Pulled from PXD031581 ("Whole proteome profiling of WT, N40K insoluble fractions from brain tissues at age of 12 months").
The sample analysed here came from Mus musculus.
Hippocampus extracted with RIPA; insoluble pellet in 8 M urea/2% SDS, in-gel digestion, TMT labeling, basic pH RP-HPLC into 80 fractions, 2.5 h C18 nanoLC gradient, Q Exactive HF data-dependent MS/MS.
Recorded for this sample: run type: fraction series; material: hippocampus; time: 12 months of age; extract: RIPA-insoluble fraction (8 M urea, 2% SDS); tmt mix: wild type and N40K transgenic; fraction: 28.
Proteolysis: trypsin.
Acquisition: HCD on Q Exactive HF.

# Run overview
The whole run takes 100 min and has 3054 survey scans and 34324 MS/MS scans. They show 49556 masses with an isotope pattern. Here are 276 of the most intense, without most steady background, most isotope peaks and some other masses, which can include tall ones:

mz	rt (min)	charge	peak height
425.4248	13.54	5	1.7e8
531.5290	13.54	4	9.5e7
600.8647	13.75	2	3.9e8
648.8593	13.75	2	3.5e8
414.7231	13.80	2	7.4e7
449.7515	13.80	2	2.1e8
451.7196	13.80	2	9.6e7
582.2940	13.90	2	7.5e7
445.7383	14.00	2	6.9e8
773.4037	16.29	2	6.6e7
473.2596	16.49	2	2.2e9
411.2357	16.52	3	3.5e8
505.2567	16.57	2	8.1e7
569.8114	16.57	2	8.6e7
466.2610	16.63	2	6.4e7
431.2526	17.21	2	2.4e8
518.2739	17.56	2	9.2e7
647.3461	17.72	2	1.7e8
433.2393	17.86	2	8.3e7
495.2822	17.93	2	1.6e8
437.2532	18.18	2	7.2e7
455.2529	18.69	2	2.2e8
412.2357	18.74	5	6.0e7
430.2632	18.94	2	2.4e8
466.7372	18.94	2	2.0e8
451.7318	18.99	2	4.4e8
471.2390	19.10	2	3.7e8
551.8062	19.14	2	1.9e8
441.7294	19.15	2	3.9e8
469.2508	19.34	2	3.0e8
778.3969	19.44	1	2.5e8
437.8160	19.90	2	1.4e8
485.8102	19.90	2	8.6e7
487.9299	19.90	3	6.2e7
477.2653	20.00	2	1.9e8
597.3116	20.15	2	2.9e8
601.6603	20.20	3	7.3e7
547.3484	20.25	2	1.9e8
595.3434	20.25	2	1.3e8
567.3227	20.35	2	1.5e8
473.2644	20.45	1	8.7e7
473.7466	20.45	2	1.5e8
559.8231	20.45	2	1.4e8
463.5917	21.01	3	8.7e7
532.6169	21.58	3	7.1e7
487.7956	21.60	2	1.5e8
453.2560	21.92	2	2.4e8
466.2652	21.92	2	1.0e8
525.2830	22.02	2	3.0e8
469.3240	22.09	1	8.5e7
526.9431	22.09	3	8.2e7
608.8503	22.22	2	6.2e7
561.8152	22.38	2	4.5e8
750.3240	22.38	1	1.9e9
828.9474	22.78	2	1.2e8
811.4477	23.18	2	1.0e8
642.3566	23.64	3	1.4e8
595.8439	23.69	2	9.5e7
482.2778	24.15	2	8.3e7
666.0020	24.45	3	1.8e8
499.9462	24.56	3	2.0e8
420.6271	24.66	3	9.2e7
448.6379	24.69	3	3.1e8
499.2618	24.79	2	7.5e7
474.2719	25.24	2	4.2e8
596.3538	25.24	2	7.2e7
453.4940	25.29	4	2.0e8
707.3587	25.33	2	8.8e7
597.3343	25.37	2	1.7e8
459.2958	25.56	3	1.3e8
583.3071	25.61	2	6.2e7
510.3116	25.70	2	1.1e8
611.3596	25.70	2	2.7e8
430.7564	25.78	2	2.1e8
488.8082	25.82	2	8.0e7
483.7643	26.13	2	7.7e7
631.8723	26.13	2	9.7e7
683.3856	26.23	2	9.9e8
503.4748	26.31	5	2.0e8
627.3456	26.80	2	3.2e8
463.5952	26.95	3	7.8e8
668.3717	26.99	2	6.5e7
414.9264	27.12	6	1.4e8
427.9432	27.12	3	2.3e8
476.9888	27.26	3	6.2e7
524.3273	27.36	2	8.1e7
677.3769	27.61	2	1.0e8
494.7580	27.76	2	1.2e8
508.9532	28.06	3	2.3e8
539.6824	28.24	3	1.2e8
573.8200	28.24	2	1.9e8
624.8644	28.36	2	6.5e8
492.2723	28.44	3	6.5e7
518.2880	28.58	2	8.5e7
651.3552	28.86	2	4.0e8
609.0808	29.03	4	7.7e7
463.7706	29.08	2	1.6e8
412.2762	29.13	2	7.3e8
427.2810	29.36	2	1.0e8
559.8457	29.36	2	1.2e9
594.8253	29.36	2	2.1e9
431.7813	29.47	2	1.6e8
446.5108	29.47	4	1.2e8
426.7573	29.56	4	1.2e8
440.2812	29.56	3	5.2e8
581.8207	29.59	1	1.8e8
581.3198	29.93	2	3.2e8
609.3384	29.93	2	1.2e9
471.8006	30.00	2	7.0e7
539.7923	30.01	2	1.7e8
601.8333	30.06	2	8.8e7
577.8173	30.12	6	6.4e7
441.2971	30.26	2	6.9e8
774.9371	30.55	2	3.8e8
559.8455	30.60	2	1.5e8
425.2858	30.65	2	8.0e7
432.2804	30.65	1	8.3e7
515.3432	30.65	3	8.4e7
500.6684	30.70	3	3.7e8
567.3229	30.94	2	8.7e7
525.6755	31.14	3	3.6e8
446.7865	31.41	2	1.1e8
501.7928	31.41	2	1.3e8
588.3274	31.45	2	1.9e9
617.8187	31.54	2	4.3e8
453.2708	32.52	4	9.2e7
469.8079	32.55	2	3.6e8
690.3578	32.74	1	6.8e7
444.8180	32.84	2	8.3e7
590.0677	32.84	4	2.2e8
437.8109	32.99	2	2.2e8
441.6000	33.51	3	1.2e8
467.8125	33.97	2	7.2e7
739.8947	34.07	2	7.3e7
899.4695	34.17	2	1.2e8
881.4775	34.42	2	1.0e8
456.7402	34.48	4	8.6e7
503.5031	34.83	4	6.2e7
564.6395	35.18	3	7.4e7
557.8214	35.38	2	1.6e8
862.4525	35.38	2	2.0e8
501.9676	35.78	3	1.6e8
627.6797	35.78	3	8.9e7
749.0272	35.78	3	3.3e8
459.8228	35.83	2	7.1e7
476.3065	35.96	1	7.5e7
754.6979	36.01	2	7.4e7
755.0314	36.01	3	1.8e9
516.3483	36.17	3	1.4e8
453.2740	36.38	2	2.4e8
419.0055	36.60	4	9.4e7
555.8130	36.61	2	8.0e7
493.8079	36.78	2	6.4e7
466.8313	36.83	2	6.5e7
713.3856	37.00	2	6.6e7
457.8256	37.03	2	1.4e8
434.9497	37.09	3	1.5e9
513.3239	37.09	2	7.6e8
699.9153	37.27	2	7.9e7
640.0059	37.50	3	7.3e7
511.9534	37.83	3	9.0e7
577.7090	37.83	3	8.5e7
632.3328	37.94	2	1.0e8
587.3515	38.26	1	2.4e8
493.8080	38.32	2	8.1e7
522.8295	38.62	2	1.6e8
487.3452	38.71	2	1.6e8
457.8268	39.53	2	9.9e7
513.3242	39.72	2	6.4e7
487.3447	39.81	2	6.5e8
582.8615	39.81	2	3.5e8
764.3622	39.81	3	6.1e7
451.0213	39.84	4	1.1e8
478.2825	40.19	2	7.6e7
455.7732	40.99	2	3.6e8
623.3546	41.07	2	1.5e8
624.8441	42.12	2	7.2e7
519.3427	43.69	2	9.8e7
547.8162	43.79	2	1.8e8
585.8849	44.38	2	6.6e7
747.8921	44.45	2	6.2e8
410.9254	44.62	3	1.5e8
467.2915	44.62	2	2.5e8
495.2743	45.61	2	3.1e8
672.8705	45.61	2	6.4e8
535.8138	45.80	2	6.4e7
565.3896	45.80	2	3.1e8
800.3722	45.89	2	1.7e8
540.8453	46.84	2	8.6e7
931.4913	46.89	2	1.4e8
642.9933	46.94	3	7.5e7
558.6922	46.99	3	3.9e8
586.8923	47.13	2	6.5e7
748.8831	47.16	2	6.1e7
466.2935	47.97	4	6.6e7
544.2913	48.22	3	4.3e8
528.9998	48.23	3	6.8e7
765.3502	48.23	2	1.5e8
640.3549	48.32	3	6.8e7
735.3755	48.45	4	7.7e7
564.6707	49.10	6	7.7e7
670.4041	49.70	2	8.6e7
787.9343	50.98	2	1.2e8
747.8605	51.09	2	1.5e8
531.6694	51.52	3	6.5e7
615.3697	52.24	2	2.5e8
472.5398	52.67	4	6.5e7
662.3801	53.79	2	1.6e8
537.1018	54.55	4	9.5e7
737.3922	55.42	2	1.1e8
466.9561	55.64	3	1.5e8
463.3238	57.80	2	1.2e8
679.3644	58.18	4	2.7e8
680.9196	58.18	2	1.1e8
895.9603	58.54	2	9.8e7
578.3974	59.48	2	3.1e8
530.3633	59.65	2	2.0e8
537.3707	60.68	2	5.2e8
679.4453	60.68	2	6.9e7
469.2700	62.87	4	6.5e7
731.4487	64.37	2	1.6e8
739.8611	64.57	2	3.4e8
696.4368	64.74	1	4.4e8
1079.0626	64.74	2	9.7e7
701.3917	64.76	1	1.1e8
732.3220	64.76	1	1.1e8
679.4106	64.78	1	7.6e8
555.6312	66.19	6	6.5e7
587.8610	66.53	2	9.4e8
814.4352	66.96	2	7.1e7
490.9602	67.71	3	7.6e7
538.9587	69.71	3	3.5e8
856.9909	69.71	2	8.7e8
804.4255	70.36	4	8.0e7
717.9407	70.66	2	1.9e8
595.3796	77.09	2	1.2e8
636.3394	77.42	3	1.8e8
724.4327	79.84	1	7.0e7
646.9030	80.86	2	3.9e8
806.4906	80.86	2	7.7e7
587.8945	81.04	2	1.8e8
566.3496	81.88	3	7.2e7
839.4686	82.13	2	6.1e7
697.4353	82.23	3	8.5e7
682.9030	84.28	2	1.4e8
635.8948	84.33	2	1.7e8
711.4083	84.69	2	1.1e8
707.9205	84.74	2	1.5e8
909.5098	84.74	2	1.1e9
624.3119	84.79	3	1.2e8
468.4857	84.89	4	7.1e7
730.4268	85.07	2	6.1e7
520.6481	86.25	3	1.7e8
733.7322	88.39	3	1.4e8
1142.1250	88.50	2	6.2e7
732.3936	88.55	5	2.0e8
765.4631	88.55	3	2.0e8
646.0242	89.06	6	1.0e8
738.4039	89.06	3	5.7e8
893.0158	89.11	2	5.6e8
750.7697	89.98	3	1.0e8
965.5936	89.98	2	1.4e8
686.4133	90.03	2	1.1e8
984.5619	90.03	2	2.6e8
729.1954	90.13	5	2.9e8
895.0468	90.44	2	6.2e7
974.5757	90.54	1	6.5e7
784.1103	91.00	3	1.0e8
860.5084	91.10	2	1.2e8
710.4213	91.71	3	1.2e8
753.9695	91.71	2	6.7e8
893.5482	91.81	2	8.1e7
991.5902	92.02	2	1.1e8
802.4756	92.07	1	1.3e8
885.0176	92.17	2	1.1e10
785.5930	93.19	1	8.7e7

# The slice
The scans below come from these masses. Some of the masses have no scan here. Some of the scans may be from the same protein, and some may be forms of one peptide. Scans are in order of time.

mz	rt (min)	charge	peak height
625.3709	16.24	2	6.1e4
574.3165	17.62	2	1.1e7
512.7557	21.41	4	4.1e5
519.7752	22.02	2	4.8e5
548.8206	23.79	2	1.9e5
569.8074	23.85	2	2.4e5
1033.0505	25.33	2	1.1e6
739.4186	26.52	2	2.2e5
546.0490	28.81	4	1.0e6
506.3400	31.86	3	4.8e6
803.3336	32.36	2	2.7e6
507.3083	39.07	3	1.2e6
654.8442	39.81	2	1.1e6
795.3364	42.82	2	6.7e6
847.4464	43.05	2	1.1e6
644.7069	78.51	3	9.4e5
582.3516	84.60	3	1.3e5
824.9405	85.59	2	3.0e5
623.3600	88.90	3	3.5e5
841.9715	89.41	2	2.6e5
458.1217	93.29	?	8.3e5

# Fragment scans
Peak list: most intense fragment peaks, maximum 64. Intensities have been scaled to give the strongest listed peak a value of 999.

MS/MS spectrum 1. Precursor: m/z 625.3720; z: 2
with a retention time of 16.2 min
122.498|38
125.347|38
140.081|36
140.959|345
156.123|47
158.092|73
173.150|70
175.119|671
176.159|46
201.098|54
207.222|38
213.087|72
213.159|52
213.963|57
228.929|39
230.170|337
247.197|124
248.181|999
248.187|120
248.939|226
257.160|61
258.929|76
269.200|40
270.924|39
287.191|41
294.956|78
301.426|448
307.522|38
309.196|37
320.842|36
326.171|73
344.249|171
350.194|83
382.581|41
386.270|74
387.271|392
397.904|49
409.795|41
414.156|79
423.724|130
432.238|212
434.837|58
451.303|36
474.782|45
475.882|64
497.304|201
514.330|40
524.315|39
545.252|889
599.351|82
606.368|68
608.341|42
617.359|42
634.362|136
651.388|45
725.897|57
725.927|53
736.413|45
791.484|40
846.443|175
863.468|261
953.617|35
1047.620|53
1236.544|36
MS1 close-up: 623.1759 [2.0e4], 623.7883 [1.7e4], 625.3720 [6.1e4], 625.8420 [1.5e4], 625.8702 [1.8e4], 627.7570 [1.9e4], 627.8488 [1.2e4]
Annotation: y1 +R (175.119), y3 +LV (387.271), y5 +PD (599.351), y6 +H (736.413), b1 +(tmt)-R (386.270), b2 +Q (514.330), b3 +H (651.388), b5 +PD (863.468), b5²⁺ (432.238), y1-NH3 (158.092), y2-NH3 (257.160), b2-NH3 (497.304), b3-NH3 (634.362), b5-NH3 (846.443), b5-NH3²⁺ (423.724), int(PDL) (326.171), intact tag (230.170)
Candidate: (tmt)-RQHPDLVR [highly likely]

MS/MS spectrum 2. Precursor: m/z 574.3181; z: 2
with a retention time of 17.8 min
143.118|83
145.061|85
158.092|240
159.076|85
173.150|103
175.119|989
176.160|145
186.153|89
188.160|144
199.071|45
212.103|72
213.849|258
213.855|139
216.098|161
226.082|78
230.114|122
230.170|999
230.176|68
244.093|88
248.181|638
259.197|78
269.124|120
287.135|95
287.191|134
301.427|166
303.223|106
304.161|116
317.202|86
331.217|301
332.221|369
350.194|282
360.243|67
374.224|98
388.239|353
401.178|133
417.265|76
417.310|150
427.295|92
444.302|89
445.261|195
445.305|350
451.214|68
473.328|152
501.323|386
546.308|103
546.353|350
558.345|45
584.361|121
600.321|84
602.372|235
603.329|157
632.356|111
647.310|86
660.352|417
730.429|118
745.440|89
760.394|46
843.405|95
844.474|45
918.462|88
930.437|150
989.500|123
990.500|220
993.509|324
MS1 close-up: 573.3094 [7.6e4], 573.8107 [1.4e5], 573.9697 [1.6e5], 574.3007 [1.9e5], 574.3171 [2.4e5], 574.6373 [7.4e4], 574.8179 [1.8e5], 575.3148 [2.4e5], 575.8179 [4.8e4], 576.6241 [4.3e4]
Annotation: y1 +R (175.119), y2 +E (304.161), y5 +TQN (647.310), y6 +I (760.394), b1 +(tmt)-G (287.191), b2 +T (388.239), b3 +I (501.323), b4 +T (602.372), b5 +Q (730.429), b6 +N (844.474), y1-NH3 (158.092), y2-NH3 (287.135), y3-NH3 (401.178), b4-H2O (584.361), a1 (259.197), a2 (360.243), a3 (473.328), intact tag (230.170)
Candidate: (tmt)-GTITQNER [almost certain]

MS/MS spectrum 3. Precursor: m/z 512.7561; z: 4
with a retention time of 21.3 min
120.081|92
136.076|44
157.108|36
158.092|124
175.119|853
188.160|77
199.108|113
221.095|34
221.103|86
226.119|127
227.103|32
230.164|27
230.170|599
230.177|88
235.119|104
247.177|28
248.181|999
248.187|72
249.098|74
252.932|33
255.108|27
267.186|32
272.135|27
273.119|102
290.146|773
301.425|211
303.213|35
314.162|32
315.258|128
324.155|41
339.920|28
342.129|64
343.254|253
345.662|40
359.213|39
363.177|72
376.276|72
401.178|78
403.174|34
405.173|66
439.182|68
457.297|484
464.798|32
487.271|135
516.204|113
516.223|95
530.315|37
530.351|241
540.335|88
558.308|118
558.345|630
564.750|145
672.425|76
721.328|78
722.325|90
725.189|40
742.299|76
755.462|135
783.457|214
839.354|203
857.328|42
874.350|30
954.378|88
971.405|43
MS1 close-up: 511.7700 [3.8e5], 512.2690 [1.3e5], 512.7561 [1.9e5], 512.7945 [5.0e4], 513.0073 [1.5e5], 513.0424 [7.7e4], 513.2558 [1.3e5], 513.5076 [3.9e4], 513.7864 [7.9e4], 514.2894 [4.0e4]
Annotation: y1 +R (175.119), y2 +D (290.146), y3 +D (405.173), y5²⁺ +RE (345.662), y6²⁺ +D (403.174), y8²⁺ +PE (516.223), y9²⁺ +P (564.750), b1 +(tmt)-L (343.254), b2 +N (457.297), b3 +T (558.345), b5 +PQ (783.457), y1-H2O (157.108), y1-NH3 (158.092), y2-H2O (272.135), y2-NH3 (273.119), y4-H2O (516.204), b3-H2O (540.335), a1 (315.258), a3 (530.351), a5 (755.462), int(TP) (199.108), int(PQ) (226.119), int(PE) (227.103), int(HP) (235.119), int(PPE) (324.155), int(PED) (342.129), int(PQH) (363.177), int(EDR) (401.178), int(PPED) (439.182), int(PEDRED) (742.299), intact tag (230.170)
Candidate: (tmt)-LNTPQHPPEDREDDR [almost certain]

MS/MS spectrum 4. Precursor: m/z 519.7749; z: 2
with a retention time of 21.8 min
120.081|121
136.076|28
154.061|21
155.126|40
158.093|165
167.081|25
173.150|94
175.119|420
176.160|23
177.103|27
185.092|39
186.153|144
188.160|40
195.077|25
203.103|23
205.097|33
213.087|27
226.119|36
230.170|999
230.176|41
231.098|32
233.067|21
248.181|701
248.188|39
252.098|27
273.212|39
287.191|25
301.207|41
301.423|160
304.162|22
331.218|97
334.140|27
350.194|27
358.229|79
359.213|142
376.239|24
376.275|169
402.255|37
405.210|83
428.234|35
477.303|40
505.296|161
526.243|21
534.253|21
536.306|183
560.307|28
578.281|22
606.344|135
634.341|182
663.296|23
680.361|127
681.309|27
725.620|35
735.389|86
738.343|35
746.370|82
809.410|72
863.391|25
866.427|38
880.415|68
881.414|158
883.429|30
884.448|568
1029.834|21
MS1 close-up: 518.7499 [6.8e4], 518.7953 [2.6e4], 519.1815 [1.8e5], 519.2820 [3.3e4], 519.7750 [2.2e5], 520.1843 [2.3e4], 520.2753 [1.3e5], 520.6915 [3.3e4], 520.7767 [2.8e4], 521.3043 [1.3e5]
Annotation: y1 +R (175.119), y2 +E (304.162), y3 +T (405.210), y4 +E (534.253), y6 +GF (738.343), b1 +(tmt)-A (301.207), b2 +G (358.229), b3 +F (505.296), b4 +E (634.341), b5 +T (735.389), y1-NH3 (158.093), a1 (273.212), a3 (477.303), a4 (606.344), int(GFE) (334.140), imm(F) (120.081), intact tag (230.170)
Candidate: (tmt)-AGFETER [almost certain]

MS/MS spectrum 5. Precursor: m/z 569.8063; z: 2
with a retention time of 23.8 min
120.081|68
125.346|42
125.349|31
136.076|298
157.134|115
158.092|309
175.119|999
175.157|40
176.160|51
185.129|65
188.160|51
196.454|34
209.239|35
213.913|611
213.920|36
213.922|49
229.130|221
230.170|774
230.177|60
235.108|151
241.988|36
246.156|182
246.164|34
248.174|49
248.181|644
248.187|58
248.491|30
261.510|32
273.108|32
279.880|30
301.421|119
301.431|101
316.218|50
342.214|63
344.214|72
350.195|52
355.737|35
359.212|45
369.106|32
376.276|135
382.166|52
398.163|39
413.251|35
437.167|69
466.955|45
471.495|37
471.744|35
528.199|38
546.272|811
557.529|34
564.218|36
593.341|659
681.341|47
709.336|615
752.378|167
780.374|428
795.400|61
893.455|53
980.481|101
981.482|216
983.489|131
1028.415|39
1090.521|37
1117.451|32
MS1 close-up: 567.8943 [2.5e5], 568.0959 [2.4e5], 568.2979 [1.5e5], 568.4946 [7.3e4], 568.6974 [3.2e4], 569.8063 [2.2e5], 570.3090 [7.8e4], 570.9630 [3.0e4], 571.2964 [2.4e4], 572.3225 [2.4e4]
Annotation: y1 +R (175.119), y2 +A (246.156), y5 +YAI (593.341), y7 +SD (795.400), b1 +(tmt)-N (344.214), b3 +SD (546.272), b4 +Y (709.336), b5 +A (780.374), b6 +I (893.455), y1-NH3 (158.092), y2-NH3 (229.130), y3-NH3 (342.214), y4-NH3 (413.251), a1 (316.218), a4 (681.341), a5 (752.378), int(AI-CO) (157.134), int(AI) (185.129), int(YA) (235.108), int(SDYA) (437.167), imm(Y) (136.076), intact tag (230.170)
Candidate: (tmt)-NSDYAIAR [almost certain]

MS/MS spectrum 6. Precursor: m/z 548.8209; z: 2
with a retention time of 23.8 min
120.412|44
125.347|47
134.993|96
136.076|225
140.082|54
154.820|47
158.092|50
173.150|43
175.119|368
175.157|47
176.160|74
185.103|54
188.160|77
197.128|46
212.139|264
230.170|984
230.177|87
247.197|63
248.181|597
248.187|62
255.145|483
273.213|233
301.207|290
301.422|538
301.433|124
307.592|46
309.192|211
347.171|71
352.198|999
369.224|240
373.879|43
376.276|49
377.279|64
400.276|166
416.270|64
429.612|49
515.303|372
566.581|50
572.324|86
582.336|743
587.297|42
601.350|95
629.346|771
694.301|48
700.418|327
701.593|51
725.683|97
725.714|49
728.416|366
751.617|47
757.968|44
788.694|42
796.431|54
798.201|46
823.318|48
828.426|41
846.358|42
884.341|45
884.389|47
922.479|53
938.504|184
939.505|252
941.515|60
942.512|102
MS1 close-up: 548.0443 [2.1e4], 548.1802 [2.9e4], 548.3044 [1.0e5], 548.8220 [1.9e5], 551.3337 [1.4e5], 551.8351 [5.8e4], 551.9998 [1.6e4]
Annotation: y1 +R (175.119), y3 +PP (369.224), y6 +GGV (582.336), y8 +VD (796.431), b1 +(tmt)-A (301.207), b2 +V (400.276), b3 +D (515.303), b4 +G (572.324), b5 +G (629.346), b6 +V (728.416), y1-NH3 (158.092), y2-NH3 (255.145), y3-NH3 (352.198), a1 (273.213), a5 (601.350), a6 (700.418), int(VP) (197.128), intact tag (230.170)
Candidate: (tmt)-AVDGGVPPR [almost certain]

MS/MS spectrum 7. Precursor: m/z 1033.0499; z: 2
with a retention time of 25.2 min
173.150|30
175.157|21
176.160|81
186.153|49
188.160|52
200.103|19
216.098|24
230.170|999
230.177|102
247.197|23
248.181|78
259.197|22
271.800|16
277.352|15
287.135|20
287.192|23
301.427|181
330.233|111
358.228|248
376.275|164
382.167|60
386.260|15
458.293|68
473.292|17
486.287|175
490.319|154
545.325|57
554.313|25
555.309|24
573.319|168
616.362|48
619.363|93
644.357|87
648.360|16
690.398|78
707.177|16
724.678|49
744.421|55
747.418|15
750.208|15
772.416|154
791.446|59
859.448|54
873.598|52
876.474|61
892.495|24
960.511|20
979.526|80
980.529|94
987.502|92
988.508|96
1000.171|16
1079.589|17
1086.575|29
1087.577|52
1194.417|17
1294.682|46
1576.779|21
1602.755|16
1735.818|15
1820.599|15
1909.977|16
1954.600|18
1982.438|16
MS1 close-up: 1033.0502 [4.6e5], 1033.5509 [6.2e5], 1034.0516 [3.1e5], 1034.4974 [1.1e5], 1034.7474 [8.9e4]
Annotation: y1 +K(tmt) (376.275), y2 +N (490.319), y3 +E (619.363), y4 +A (690.398), y5 +T (791.446), y6 +T (892.495), y7 +S (979.526), b1 +(tmt)-Q (358.228), b2 +Q (486.287), b3 +S (573.319), b4 +A (644.357), b5 +Q (772.416), b6 +S (859.448), b7 +Q (987.502), b8 +V (1086.575), y2-NH3 (473.292), b3-H2O (555.309), a1 (330.233), a2 (458.293), a3 (545.325), a4 (616.362), a5 (744.421), int(AQ) (200.103), int(QS) (216.098), int(QSA) (287.135), intact tag (230.170), y7+i (980.529), b7+i (988.508)
Candidate: (tmt)-QQSAQSQVSTTAENK(tmt) [almost certain]

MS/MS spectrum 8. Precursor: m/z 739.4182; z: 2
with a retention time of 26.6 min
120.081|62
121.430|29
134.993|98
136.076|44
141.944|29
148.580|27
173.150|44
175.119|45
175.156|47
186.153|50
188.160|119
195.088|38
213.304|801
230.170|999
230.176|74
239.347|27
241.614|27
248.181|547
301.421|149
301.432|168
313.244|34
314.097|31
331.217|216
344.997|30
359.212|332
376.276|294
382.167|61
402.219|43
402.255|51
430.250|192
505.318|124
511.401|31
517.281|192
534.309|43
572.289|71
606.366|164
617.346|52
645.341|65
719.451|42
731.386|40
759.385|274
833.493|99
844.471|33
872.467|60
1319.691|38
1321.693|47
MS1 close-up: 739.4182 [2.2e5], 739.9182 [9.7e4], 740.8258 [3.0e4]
Annotation: y1 +K(tmt) (376.276), y2 +E (505.318), y3 +T (606.366), y4 +I (719.451), y5 +N (833.493), b1 +(tmt)-E (359.212), b2 +A (430.250), b3 +S (517.281), b4 +Q (645.341), b5 +N (759.385), b6 +I (872.467), a1 (331.217), a2 (402.255), a4 (617.346), a5 (731.386), a6 (844.471), intact tag (230.170)
Candidate: (tmt)-EASQNITEK(tmt) [almost certain]

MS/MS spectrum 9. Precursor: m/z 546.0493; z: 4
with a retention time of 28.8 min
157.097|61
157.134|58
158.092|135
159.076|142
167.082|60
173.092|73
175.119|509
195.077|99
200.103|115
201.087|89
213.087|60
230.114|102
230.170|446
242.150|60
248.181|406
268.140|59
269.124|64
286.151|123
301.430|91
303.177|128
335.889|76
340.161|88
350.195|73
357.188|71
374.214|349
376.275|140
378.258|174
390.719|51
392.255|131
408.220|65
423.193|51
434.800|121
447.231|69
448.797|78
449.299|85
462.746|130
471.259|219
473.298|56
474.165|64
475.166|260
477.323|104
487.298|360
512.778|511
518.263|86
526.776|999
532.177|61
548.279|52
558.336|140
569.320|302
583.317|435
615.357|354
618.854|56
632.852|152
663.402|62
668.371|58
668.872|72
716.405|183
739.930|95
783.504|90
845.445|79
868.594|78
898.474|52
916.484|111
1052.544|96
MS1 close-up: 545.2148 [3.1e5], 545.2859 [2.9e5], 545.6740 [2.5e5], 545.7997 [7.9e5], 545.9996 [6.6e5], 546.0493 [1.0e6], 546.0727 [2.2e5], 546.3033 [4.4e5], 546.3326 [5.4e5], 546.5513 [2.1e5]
Annotation: y1 +R (175.119), y2 +Q (303.177), y3 +A (374.214), y4 +L (487.298), y5 +A (558.336), y6 +G (615.357), y7 +T (716.405), y8 +E (845.445), y9 +A (916.484), b4²⁺ (390.719), b6²⁺ +SG (462.746), b7 +Q (1052.544), b7²⁺ (526.776), b8²⁺ +L (583.317), b9²⁺ +V (632.852), b10²⁺ +A (668.371), y1-NH3 (158.092), y2-NH3 (286.151), y3-NH3 (357.188), y7-NH3²⁺ (350.195), y9-H2O (898.474), b7-NH3²⁺ (518.263), int(TG) (159.076), int(AE-CO) (173.092), int(AQ) (200.103), int(AE) (201.087), int(TGA) (230.114), int(QL) (242.150), intact tag (230.170), b10²⁺+i (668.872)
Candidate: (tmt)-QRHESGQLVAETGALAQR selected as M+1 [almost certain]

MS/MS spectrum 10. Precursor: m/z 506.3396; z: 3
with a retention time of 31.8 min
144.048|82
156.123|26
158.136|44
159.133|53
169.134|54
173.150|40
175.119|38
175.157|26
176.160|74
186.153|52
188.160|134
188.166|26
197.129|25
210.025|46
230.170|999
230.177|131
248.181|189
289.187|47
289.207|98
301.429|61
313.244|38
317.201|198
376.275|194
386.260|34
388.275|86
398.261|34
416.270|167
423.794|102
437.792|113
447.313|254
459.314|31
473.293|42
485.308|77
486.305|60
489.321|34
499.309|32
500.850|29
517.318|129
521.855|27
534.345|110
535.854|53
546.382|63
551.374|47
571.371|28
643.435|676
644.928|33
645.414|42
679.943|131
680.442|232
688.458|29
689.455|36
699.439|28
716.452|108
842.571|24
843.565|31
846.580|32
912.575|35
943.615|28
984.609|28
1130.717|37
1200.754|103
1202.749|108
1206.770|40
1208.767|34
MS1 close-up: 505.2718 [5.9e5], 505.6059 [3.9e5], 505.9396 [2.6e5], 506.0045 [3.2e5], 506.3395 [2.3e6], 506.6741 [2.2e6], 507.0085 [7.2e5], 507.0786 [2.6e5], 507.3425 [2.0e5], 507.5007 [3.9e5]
Annotation: y1 +K(tmt) (376.275), y2 +A (447.313), y3 +V (546.382), y4 +P (643.435), y5²⁺ +K(tmt) (500.850), y6²⁺ +T (551.374), b1 +(tmt)-S (317.201), b2 +V (416.270), b3 +T (517.318), b4²⁺ +K(tmt) (437.792), b6²⁺ +PV (535.854), b7²⁺ +A (571.371), b2-H2O (398.261), b3-H2O (499.309), a1 (289.207), a2 (388.275), a3 (489.321), intact tag (230.170)
Candidate: (tmt)-SVTK(tmt)PVAK(tmt) [almost certain]

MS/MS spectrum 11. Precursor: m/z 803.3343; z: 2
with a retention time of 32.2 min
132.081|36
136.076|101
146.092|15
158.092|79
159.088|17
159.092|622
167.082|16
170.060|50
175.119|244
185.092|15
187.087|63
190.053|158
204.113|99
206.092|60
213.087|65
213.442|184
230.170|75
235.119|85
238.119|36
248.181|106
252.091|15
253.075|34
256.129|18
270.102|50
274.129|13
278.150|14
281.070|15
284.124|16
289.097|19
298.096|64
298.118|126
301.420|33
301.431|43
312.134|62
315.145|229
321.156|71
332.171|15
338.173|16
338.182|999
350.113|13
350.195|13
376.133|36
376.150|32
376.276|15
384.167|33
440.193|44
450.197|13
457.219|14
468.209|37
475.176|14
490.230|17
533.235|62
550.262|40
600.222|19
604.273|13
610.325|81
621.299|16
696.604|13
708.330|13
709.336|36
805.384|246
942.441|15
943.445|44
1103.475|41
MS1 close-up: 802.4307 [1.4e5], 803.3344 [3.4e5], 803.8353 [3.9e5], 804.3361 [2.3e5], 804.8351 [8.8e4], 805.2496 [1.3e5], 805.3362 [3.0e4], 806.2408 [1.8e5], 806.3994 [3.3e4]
Annotation: y1 +R (175.119), y2 +Y (338.182), y4 +PD (550.262), y5 +A (621.299), y6 +S (708.330), y7 +P (805.384), y8 +H (942.441), b1 +(ac)-M(ox) (190.053), b2 +W (376.133), y1-NH3 (158.092), y2-NH3 (321.156), y4-NH3 (533.235), y5-NH3 (604.273), b2-CH4SO (312.134), b3-CH4SO (440.193), b4-CH4SO (600.222), int(PS-H2O) (167.082), int(PS) (185.092), int(PD) (213.087), int(HP) (235.119), int(PSA-H2O) (238.119), int(PSA) (256.129), int(C(cam)H-CO) (270.102), int(APD) (284.124), int(QC(cam)) (289.097), int(C(cam)H) (298.096), int(WQ) (315.145), int(PDY) (376.150), int(PSAPD) (468.209), int(WQC(cam)) (475.176), imm(Y) (136.076), imm(W) (159.092)
Candidate: (ac)-M(ox)WQC(cam)HPSAPDYR [almost certain]

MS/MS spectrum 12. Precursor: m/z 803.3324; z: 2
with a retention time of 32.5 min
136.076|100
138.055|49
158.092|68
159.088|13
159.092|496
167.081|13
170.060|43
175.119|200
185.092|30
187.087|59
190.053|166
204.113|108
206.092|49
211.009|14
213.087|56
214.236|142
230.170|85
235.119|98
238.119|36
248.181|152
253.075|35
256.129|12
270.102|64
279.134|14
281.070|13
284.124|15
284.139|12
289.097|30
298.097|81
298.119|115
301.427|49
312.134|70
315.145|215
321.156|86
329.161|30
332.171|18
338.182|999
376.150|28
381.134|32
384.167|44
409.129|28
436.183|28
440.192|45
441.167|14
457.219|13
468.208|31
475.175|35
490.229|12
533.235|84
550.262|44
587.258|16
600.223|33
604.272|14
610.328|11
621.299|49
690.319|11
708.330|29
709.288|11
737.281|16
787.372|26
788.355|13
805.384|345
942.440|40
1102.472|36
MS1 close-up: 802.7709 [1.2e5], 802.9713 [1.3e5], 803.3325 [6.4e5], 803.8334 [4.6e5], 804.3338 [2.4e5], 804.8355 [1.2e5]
Same precursor as scan 11 and at about the same time. Recurring here: scan 11's b1, y1, y2, y4, y5, y6, y7 and y8.
Annotation: y1 +R (175.119), y2 +Y (338.182), y4 +PD (550.262), y5 +A (621.299), y6 +S (708.330), y7 +P (805.384), y8 +H (942.440), y9 +C(cam) (1102.472), b1 +(ac)-M(ox) (190.053), y1-NH3 (158.092), y2-NH3 (321.156), y3-NH3 (436.183), y4-NH3 (533.235), y5-NH3 (604.272), y6-H2O (690.319), y7-H2O (787.372), y7-NH3 (788.355), b2-CH4SO (312.134), b3-CH4SO (440.192), b4-CH4SO (600.223), b5-CH4SO (737.281), int(PS-H2O) (167.081), int(PS) (185.092), int(PD) (213.087), int(HP) (235.119), int(PSA-H2O) (238.119), int(PSA) (256.129), int(C(cam)H-CO) (270.102), int(APD) (284.124), int(QC(cam)) (289.097), int(C(cam)H) (298.097), int(WQ) (315.145), int(PDY) (376.150), int(PSAPD) (468.208), int(WQC(cam)) (475.175), imm(Y) (136.076), imm(W) (159.092)
Candidate: (ac)-M(ox)WQC(cam)HPSAPDYR [almost certain]

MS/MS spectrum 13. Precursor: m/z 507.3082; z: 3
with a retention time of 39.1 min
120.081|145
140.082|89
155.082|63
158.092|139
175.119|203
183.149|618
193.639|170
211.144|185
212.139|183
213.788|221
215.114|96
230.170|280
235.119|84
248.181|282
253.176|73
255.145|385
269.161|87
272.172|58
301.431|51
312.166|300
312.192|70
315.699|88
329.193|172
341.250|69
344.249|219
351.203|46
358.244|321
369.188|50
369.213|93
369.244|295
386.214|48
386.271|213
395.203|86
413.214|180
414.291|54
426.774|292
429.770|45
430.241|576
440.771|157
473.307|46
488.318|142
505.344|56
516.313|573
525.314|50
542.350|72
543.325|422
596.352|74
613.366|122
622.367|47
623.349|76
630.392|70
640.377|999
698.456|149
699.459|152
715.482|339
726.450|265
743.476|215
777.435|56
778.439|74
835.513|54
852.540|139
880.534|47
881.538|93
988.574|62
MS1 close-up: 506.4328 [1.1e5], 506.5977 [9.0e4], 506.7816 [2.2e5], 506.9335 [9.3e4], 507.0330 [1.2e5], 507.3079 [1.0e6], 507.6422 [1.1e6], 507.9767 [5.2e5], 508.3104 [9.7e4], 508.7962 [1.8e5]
Annotation: y1 +R (175.119), y2 +P (272.172), y3 +G (329.193), y4 +T (430.241), y5 +L (543.325), y6 +P (640.377), y7 +H (777.435), b1 +(tmt)-R (386.271), b1²⁺ (193.639), b3 +FP (630.392), b3²⁺ (315.699), b4 +L (743.476), b5 +H (880.534), b5²⁺ (440.771), y1-NH3 (158.092), y2-NH3 (255.145), y3-NH3 (312.166), y4-NH3 (413.214), y5-H2O (525.314), y6-H2O (622.367), y6-NH3 (623.349), b2-NH3 (516.313), b3-NH3 (613.366), b4-NH3 (726.450), a2 (505.344), a4 (715.482), a5 (852.540), int(GP) (155.082), int(PL-CO) (183.149), int(PL) (211.144), int(HP) (235.119), int(PLT) (312.192), int(PLTG) (369.213), imm(F) (120.081), intact tag (230.170)
Candidate: (tmt)-RFPLHPLTGPR [almost certain]

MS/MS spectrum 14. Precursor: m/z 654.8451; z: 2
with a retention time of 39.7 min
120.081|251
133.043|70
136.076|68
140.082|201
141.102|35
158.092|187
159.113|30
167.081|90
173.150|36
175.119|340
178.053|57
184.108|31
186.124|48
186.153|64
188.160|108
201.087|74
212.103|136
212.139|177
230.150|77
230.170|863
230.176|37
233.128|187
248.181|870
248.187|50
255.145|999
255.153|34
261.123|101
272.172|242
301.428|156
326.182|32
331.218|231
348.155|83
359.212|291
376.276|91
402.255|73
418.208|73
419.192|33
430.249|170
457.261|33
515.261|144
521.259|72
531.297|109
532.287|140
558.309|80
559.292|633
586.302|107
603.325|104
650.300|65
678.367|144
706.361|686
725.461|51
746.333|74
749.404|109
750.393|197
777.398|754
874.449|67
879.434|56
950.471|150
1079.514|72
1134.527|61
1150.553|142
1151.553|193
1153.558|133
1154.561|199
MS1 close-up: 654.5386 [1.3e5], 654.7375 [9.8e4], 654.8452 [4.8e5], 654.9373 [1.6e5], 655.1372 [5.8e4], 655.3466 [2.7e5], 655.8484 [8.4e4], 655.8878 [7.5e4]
Annotation: y1 +R (175.119), y2 +P (272.172), y4 +PY (532.287), y5 +A (603.325), y6 +F (750.393), y7 +E (879.434), y8 +A (950.471), b1 +(tmt)-E (359.212), b2 +A (430.249), b3 +E (559.292), b4 +F (706.361), b5 +A (777.398), b6 +P (874.449), y1-NH3 (158.092), y2-NH3 (255.145), y3-NH3 (418.208), y4-NH3 (515.261), y5-NH3 (586.302), a1 (331.218), a2 (402.255), a3 (531.297), a4 (678.367), a5 (749.404), int(AE) (201.087), int(PY-CO) (233.128), int(PY) (261.123), int(AEF) (348.155), int(AEFA) (419.192), imm(F) (120.081), imm(Y) (136.076), intact tag (230.170)
Candidate: (tmt)-EAEFAPYPR [almost certain]

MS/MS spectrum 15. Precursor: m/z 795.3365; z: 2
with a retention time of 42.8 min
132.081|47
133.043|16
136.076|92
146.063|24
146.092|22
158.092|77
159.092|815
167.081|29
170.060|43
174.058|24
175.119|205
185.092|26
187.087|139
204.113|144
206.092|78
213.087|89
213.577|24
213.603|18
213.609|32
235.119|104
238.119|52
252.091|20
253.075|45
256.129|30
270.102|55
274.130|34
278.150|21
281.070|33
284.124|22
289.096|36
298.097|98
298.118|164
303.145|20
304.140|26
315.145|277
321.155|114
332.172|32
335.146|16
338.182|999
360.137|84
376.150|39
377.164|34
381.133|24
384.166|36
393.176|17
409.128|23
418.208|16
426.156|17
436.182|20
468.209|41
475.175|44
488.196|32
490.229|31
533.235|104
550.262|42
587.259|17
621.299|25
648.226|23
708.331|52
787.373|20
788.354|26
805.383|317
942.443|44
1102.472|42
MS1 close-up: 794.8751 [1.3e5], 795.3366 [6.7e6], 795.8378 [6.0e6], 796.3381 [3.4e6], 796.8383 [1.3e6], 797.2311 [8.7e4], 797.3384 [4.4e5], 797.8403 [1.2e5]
Against scan 12, this peptide measures about 15.99 Da lighter. Shared peaks include scan 12's y1, y2, y4, y5, y6, y7, y8 and y9. Shifted by that mass: scan 12's b1 to 174.058.
Annotation: y1 +R (175.119), y2 +Y (338.182), y4 +PD (550.262), y5 +A (621.299), y6 +S (708.331), y7 +P (805.383), y8 +H (942.443), y9 +C(cam) (1102.472), b1 +(ac)-M (174.058), b2 +W (360.137), b3 +Q (488.196), b4 +C(cam) (648.226), y1-NH3 (158.092), y2-NH3 (321.155), y3-NH3 (436.182), y4-NH3 (533.235), y7-H2O (787.373), y7-NH3 (788.354), a1 (146.063), int(PS-H2O) (167.081), int(PS) (185.092), int(PD) (213.087), int(HP) (235.119), int(PSA-H2O) (238.119), int(PSA) (256.129), int(C(cam)H-CO) (270.102), int(APD) (284.124), int(QC(cam)) (289.096), int(C(cam)H) (298.097), int(WQ) (315.145), int(PDY) (376.150), int(QC(cam)H) (426.156), int(PSAPD) (468.209), int(WQC(cam)) (475.175), imm(C(cam)) (133.043), imm(Y) (136.076), imm(W) (159.092)
Candidate: (ac)-MWQC(cam)HPSAPDYR [almost certain]

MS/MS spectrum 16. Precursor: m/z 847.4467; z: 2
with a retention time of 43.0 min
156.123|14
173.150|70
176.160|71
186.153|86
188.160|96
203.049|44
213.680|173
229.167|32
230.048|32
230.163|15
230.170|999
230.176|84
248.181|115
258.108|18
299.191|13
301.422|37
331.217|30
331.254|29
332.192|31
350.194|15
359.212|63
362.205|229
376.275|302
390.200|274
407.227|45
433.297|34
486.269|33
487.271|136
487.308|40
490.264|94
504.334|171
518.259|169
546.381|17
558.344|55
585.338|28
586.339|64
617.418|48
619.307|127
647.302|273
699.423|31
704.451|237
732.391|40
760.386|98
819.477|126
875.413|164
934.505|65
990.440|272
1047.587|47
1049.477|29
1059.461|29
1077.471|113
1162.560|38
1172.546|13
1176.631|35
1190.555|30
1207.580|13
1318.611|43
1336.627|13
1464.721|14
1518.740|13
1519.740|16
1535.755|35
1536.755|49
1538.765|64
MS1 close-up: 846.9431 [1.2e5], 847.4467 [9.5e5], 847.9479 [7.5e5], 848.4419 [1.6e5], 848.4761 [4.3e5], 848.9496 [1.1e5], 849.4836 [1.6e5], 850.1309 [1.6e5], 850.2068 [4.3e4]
Annotation: y1 +K(tmt) (376.275), y2 +Q (504.334), y3 +L (617.418), y4 +S (704.451), y5 +D (819.477), y6 +D (934.505), y7 +L (1047.587), y8 +E (1176.631), b1 +(tmt)-C(cam) (390.200), b2 +Q (518.259), b3 +E (647.302), b4 +L (760.386), b5 +D (875.413), b6 +D (990.440), b7 +S (1077.471), b8 +L (1190.555), b9 +Q (1318.611), y2-NH3 (487.308), b7-H2O (1059.461), b8-H2O (1172.546), a1 (362.205), a2 (490.264), a3 (619.307), a4 (732.391), a7 (1049.477), a8 (1162.560), int(QE) (258.108), intact tag (230.170)
Candidate: (tmt)-C(cam)QELDDSLQK(tmt) [almost certain]

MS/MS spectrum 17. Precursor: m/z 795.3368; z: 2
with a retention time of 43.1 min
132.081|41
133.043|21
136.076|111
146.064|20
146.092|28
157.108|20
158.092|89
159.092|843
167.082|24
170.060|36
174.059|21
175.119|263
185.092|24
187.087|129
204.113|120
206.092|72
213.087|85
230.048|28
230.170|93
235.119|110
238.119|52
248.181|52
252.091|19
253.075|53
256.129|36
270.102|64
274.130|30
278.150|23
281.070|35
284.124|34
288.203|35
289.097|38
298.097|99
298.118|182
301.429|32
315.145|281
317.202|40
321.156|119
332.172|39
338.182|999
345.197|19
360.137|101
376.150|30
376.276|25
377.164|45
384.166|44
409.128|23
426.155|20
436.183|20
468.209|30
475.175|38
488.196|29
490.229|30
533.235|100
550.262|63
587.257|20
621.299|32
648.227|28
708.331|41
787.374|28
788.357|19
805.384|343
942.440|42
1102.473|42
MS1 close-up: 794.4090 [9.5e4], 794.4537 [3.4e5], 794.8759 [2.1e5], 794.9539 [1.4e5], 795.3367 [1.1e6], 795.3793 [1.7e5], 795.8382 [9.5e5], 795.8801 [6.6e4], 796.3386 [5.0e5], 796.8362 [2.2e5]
Same precursor as scan 15 and at about the same time. The peaks in common include scan 15's y1, y2, y4, y5, y6, y7, y8 and y9.
Annotation: y1 +R (175.119), y2 +Y (338.182), y4 +PD (550.262), y5 +A (621.299), y6 +S (708.331), y7 +P (805.384), y8 +H (942.440), y9 +C(cam) (1102.473), b1 +(ac)-M (174.059), b2 +W (360.137), b3 +Q (488.196), b4 +C(cam) (648.227), y1-H2O (157.108), y1-NH3 (158.092), y2-NH3 (321.156), y3-NH3 (436.183), y4-NH3 (533.235), y7-H2O (787.374), y7-NH3 (788.357), a1 (146.064), int(PS-H2O) (167.082), int(PS) (185.092), int(PD) (213.087), int(HP) (235.119), int(PSA-H2O) (238.119), int(PSA) (256.129), int(C(cam)H-CO) (270.102), int(APD) (284.124), int(QC(cam)) (289.097), int(C(cam)H) (298.097), int(WQ) (315.145), int(PDY) (376.150), int(QC(cam)H) (426.155), int(PSAPD) (468.209), int(WQC(cam)) (475.175), imm(C(cam)) (133.043), imm(Y) (136.076), imm(W) (159.092)
Candidate: (ac)-MWQC(cam)HPSAPDYR [almost certain]

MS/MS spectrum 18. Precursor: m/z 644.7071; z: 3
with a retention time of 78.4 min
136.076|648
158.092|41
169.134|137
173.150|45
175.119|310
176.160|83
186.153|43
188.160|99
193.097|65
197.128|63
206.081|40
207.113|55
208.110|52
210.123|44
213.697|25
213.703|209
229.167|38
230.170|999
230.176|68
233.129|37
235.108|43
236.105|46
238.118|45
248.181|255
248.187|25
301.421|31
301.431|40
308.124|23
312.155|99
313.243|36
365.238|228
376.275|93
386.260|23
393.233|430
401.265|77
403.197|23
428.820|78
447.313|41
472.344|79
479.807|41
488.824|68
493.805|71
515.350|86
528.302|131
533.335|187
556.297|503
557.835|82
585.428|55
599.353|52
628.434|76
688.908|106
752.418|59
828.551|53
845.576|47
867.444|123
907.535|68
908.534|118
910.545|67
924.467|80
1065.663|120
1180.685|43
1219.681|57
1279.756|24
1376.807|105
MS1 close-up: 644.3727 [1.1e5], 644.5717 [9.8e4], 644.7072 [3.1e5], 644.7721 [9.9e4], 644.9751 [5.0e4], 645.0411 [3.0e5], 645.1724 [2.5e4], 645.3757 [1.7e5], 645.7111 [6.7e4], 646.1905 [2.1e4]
Annotation: y1 +R (175.119), y5 (845.576), y7 +GY (1065.663), y7²⁺ (533.335), y8 +D (1180.685), y9 +V (1279.756), y10 +P (1376.807), y10²⁺ (688.908), b1 +(tmt)-Y (393.233), b2 +Y (556.297), b4 +PV (752.418), b5 +D (867.444), b6 +G (924.467), y1-NH3 (158.092), y2-NH3 (515.350), y3-NH3 (628.434), y5-NH3 (828.551), a1 (365.238), a2 (528.302), int(PV-CO) (169.134), int(PV) (197.128), int(GYS) (308.124), int(PVD) (312.155), imm(Y) (136.076), intact tag (230.170)
Candidate: (tmt)-YYPVDGYSLLK(tmt)R [almost certain]

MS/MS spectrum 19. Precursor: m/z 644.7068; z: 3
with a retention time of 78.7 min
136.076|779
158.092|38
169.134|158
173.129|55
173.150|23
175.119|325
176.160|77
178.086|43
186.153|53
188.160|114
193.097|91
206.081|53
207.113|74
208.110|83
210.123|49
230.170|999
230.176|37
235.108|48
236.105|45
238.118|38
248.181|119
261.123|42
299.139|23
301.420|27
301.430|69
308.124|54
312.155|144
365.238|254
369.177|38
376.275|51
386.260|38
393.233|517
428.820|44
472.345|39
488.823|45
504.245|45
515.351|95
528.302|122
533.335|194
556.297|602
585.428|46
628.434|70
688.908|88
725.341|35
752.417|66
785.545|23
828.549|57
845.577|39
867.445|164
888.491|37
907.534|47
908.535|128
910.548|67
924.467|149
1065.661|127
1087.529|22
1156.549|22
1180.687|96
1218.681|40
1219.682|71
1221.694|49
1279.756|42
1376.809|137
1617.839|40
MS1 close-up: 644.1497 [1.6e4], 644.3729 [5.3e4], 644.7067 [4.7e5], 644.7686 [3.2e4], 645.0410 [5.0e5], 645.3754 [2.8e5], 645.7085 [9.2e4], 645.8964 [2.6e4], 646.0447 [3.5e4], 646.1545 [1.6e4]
The same precursor as scan 18 and at about the same time. Recurring here: scan 18's y1, y5, y7, y7²⁺, y8, y9, y10 and y10²⁺.
Annotation: y1 +R (175.119), y5 (845.577), y7 +GY (1065.661), y7²⁺ (533.335), y8 +D (1180.687), y9 +V (1279.756), y10 +P (1376.809), y10²⁺ (688.908), b1 +(tmt)-Y (393.233), b2 +Y (556.297), b4 +PV (752.417), b5 +D (867.445), b6 +G (924.467), b7 +Y (1087.529), y1-NH3 (158.092), y2-NH3 (515.351), y3-NH3 (628.434), y5-NH3 (828.549), b8-H2O (1156.549), a1 (365.238), a2 (528.302), int(YP) (261.123), int(GYS) (308.124), int(PVD) (312.155), int(PVDG) (369.177), imm(Y) (136.076), intact tag (230.170)
Candidate: (tmt)-YYPVDGYSLLK(tmt)R [almost certain]

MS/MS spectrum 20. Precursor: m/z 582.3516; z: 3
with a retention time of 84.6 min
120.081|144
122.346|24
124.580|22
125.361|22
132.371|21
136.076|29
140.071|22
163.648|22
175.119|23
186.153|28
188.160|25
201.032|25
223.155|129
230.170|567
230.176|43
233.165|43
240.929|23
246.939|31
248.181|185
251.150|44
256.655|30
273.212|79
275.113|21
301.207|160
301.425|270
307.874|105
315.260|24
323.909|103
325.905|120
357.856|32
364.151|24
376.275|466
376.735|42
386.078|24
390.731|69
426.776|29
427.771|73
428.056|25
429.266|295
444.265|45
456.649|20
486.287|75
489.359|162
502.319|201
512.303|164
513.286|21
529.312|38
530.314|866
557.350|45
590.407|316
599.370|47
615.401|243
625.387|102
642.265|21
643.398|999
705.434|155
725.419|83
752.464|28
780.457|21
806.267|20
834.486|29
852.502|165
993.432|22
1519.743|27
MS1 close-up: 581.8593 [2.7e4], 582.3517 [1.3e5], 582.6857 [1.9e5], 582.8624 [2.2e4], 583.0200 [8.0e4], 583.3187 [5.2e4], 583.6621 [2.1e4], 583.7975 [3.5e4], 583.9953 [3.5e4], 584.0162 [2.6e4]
Annotation: y1 +K(tmt) (376.275), y2 +L (489.359), y3 +T (590.407), y4 +D (705.434), y5 +F (852.502), b1 +(tmt)-A (301.207), b2 +Q (429.266), b3 +T (530.314), b4 +L (643.398), b5 +H (780.457), b5²⁺ (390.731), y5-H2O (834.486), b3-H2O (512.303), b3-NH3 (513.286), b4-H2O (625.387), a1 (273.212), a3 (502.319), a4 (615.401), a5 (752.464), int(LH-CO) (223.155), int(LH) (251.150), int(FDT) (364.151), imm(F) (120.081), intact tag (230.170)
Candidate: (tmt)-AQTLHLFDTLK(tmt) [almost certain]

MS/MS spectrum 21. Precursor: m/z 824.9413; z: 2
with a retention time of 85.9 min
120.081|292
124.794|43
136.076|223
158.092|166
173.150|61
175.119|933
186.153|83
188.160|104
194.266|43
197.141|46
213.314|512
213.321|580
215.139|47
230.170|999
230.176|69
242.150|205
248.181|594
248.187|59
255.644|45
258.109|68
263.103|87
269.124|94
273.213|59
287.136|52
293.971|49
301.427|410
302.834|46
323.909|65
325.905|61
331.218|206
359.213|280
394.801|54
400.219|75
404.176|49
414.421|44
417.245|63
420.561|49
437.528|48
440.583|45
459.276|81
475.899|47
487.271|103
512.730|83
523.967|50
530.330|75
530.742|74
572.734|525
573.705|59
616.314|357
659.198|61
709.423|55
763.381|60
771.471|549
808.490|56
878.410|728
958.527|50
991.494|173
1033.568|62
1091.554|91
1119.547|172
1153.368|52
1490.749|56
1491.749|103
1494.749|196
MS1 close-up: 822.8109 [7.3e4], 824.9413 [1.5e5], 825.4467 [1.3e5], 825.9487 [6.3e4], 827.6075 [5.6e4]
Annotation: y1 +R (175.119), y3 +LE (417.245), y4 +L (530.330), y6 +LQ (771.471), y8 +FD (1033.568), b1 +(tmt)-E (359.213), b2 +Q (487.271), b3 +E (616.314), b4 +F (763.381), b5 +D (878.410), b6 +L (991.494), b7 +Q (1119.547), y1-NH3 (158.092), y2-NH3 (287.136), y3-NH3 (400.219), a1 (331.218), a2 (459.276), a7 (1091.554), int(LQ) (242.150), int(QE) (258.109), int(FD) (263.103), imm(F) (120.081), intact tag (230.170)
Candidate: (tmt)-EQEFDLQLLER [almost certain]

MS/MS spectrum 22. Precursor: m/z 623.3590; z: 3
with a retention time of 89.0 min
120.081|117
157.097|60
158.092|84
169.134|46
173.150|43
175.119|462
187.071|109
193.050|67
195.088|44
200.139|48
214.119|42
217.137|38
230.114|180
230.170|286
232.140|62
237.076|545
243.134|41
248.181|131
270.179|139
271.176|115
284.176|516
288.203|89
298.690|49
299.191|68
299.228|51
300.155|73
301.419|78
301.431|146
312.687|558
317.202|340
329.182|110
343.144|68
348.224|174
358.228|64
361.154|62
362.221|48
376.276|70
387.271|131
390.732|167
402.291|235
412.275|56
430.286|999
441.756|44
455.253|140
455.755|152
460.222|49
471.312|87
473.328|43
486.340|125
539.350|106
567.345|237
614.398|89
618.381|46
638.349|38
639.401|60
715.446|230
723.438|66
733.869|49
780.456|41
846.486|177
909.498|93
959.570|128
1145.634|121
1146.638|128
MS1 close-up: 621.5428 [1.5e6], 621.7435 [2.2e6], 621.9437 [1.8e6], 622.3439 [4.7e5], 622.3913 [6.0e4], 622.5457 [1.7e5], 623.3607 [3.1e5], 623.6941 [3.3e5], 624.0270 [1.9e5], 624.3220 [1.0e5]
Annotation: y1 +R (175.119), y2 +L (288.203), y3 +V (387.271), y4 +V (486.340), y5 +Q (614.398), y6 +T (715.446), y6²⁺ (358.228), y7 +M (846.486), y8 +L (959.570), y10 +GE (1145.634), b1 +(tmt)-S (317.202), b2 +I (430.286), b3 +H (567.345), b3²⁺ (284.176), b4²⁺ +G (312.687), b5 +V (723.438), b5²⁺ (362.221), b6 +G (780.456), b6²⁺ (390.732), b7 +E (909.498), b7²⁺ (455.253), y1-NH3 (158.092), y2-NH3 (271.176), y5-NH3²⁺ (299.191), b2-H2O (412.275), a2 (402.291), a3 (539.350), int(GV) (157.097), int(GE) (187.071), int(HG) (195.088), int(GVG) (214.119), int(TQ) (230.114), int(EL) (243.134), int(GEL) (300.155), int(TQV) (329.182), int(MTQ-H2O) (343.144), int(MTQ) (361.154), int(MTQV) (460.222), intact tag (230.170), b7²⁺+i (455.755), y10+i (1146.638)
Candidate: (tmt)-SIHGVGELMTQVVLR [almost certain]

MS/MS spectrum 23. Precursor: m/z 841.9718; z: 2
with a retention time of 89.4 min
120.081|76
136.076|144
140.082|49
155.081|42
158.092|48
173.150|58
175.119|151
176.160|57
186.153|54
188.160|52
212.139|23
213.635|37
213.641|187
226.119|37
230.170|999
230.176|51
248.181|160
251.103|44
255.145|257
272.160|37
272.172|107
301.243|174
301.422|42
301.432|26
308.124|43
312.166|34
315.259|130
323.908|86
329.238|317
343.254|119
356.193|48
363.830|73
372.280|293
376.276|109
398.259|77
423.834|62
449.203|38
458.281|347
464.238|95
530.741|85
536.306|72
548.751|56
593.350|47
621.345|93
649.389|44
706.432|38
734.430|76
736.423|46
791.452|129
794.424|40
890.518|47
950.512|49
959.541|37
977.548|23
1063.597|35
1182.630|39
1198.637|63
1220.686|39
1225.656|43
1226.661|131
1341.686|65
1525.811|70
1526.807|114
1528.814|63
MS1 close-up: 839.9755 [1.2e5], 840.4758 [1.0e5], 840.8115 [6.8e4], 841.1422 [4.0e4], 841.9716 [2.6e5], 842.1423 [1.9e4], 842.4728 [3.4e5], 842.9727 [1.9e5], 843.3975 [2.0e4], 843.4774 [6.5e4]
Annotation: y1 +R (175.119), y2 +P (272.172), y11 (1225.656), b1 +(tmt)-L (343.254), b2 +D (458.281), b3 +Y (621.345), b4 +L (734.430), b5 +G (791.452), b6 +V (890.518), b7 +S (977.548), y1-NH3 (158.092), y2-NH3 (255.145), y3-NH3 (356.193), b7-H2O (959.541), a1 (315.259), a3 (593.350), a4 (706.432), int(GLT) (272.160), int(SYG) (308.124), int(DYLG) (449.203), imm(Y) (136.076), intact tag (230.170)
Candidate: (tmt)-LDYLGVSYGLTPR [almost certain]

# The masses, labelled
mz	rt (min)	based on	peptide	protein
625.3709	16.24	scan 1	(tmt)-RQHPDLVR	Tekt4
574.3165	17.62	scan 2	(tmt)-GTITQNER	Itpr1
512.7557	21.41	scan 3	(tmt)-LNTPQHPPEDREDDR	Jph1
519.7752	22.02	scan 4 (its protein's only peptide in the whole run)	(tmt)-AGFETER	Pde7a (rests on one peptide)
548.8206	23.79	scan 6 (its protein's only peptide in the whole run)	(tmt)-AVDGGVPPR	Pcdh1 (rests on one peptide)
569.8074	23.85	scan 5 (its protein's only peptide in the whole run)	(tmt)-NSDYAIAR	Atp11b (rests on one peptide)
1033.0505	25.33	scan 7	(tmt)-QQSAQSQVSTTAENK(tmt)	Nat10
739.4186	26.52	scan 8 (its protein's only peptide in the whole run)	(tmt)-EASQNITEK(tmt)	Mtrfr (rests on one peptide)
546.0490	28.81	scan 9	(tmt)-QRHESGQLVAETGALAQR selected as M+1	Tekt4
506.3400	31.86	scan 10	(tmt)-SVTK(tmt)PVAK(tmt)	Jph1
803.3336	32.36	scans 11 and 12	(ac)-M(ox)WQC(cam)HPSAPDYR	Anks1b
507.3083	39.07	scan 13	(tmt)-RFPLHPLTGPR	Anks1b
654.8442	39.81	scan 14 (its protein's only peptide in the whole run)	(tmt)-EAEFAPYPR	Apba1 (rests on one peptide)
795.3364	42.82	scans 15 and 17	(ac)-MWQC(cam)HPSAPDYR	Anks1b
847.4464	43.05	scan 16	(tmt)-C(cam)QELDDSLQK(tmt)	Tekt4
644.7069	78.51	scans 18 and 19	(tmt)-YYPVDGYSLLK(tmt)R	Anks1b
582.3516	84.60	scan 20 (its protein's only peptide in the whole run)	(tmt)-AQTLHLFDTLK(tmt)	Nbas (rests on one peptide)
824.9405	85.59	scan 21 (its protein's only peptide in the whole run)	(tmt)-EQEFDLQLLER	Plekha7 (or a close relative) (rests on one peptide)
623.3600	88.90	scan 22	(tmt)-SIHGVGELMTQVVLR	Itpr1
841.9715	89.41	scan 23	(tmt)-LDYLGVSYGLTPR	Nat10
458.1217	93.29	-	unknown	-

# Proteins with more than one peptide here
- Scans 1, 9 and 16: 3 peptides of Tektin-4 (Tekt4, Q149S1). These scans cover residues 77-94, 162-169 and 308-317 of its 447 residues.
- Scans 2 and 22: 2 peptides of Inositol 1,4,5-trisphosphate-gated calcium channel ITPR1 (Itpr1, P11881). These scans cover residues 463-470 and 923-937 of its 2749 residues.
- Scans 3 and 10: 2 peptides of Junctophilin-1 (Jph1, Q9ET80). These scans cover residues 556-570 and 593-600 of its 660 residues.
- Scans 7 and 23: 2 peptides of RNA cytidine acetyltransferase (Nat10, Q8K224). These scans cover residues 433-447 and 706-718 of its 1024 residues.
- Scans 11, 12, 13, 15, 17, 18 and 19: 3 peptides of Ankyrin repeat and sterile alpha motif domain containing 1B (Anks1b, S4R2H2). These scans cover residues 2-35 of its 511 residues.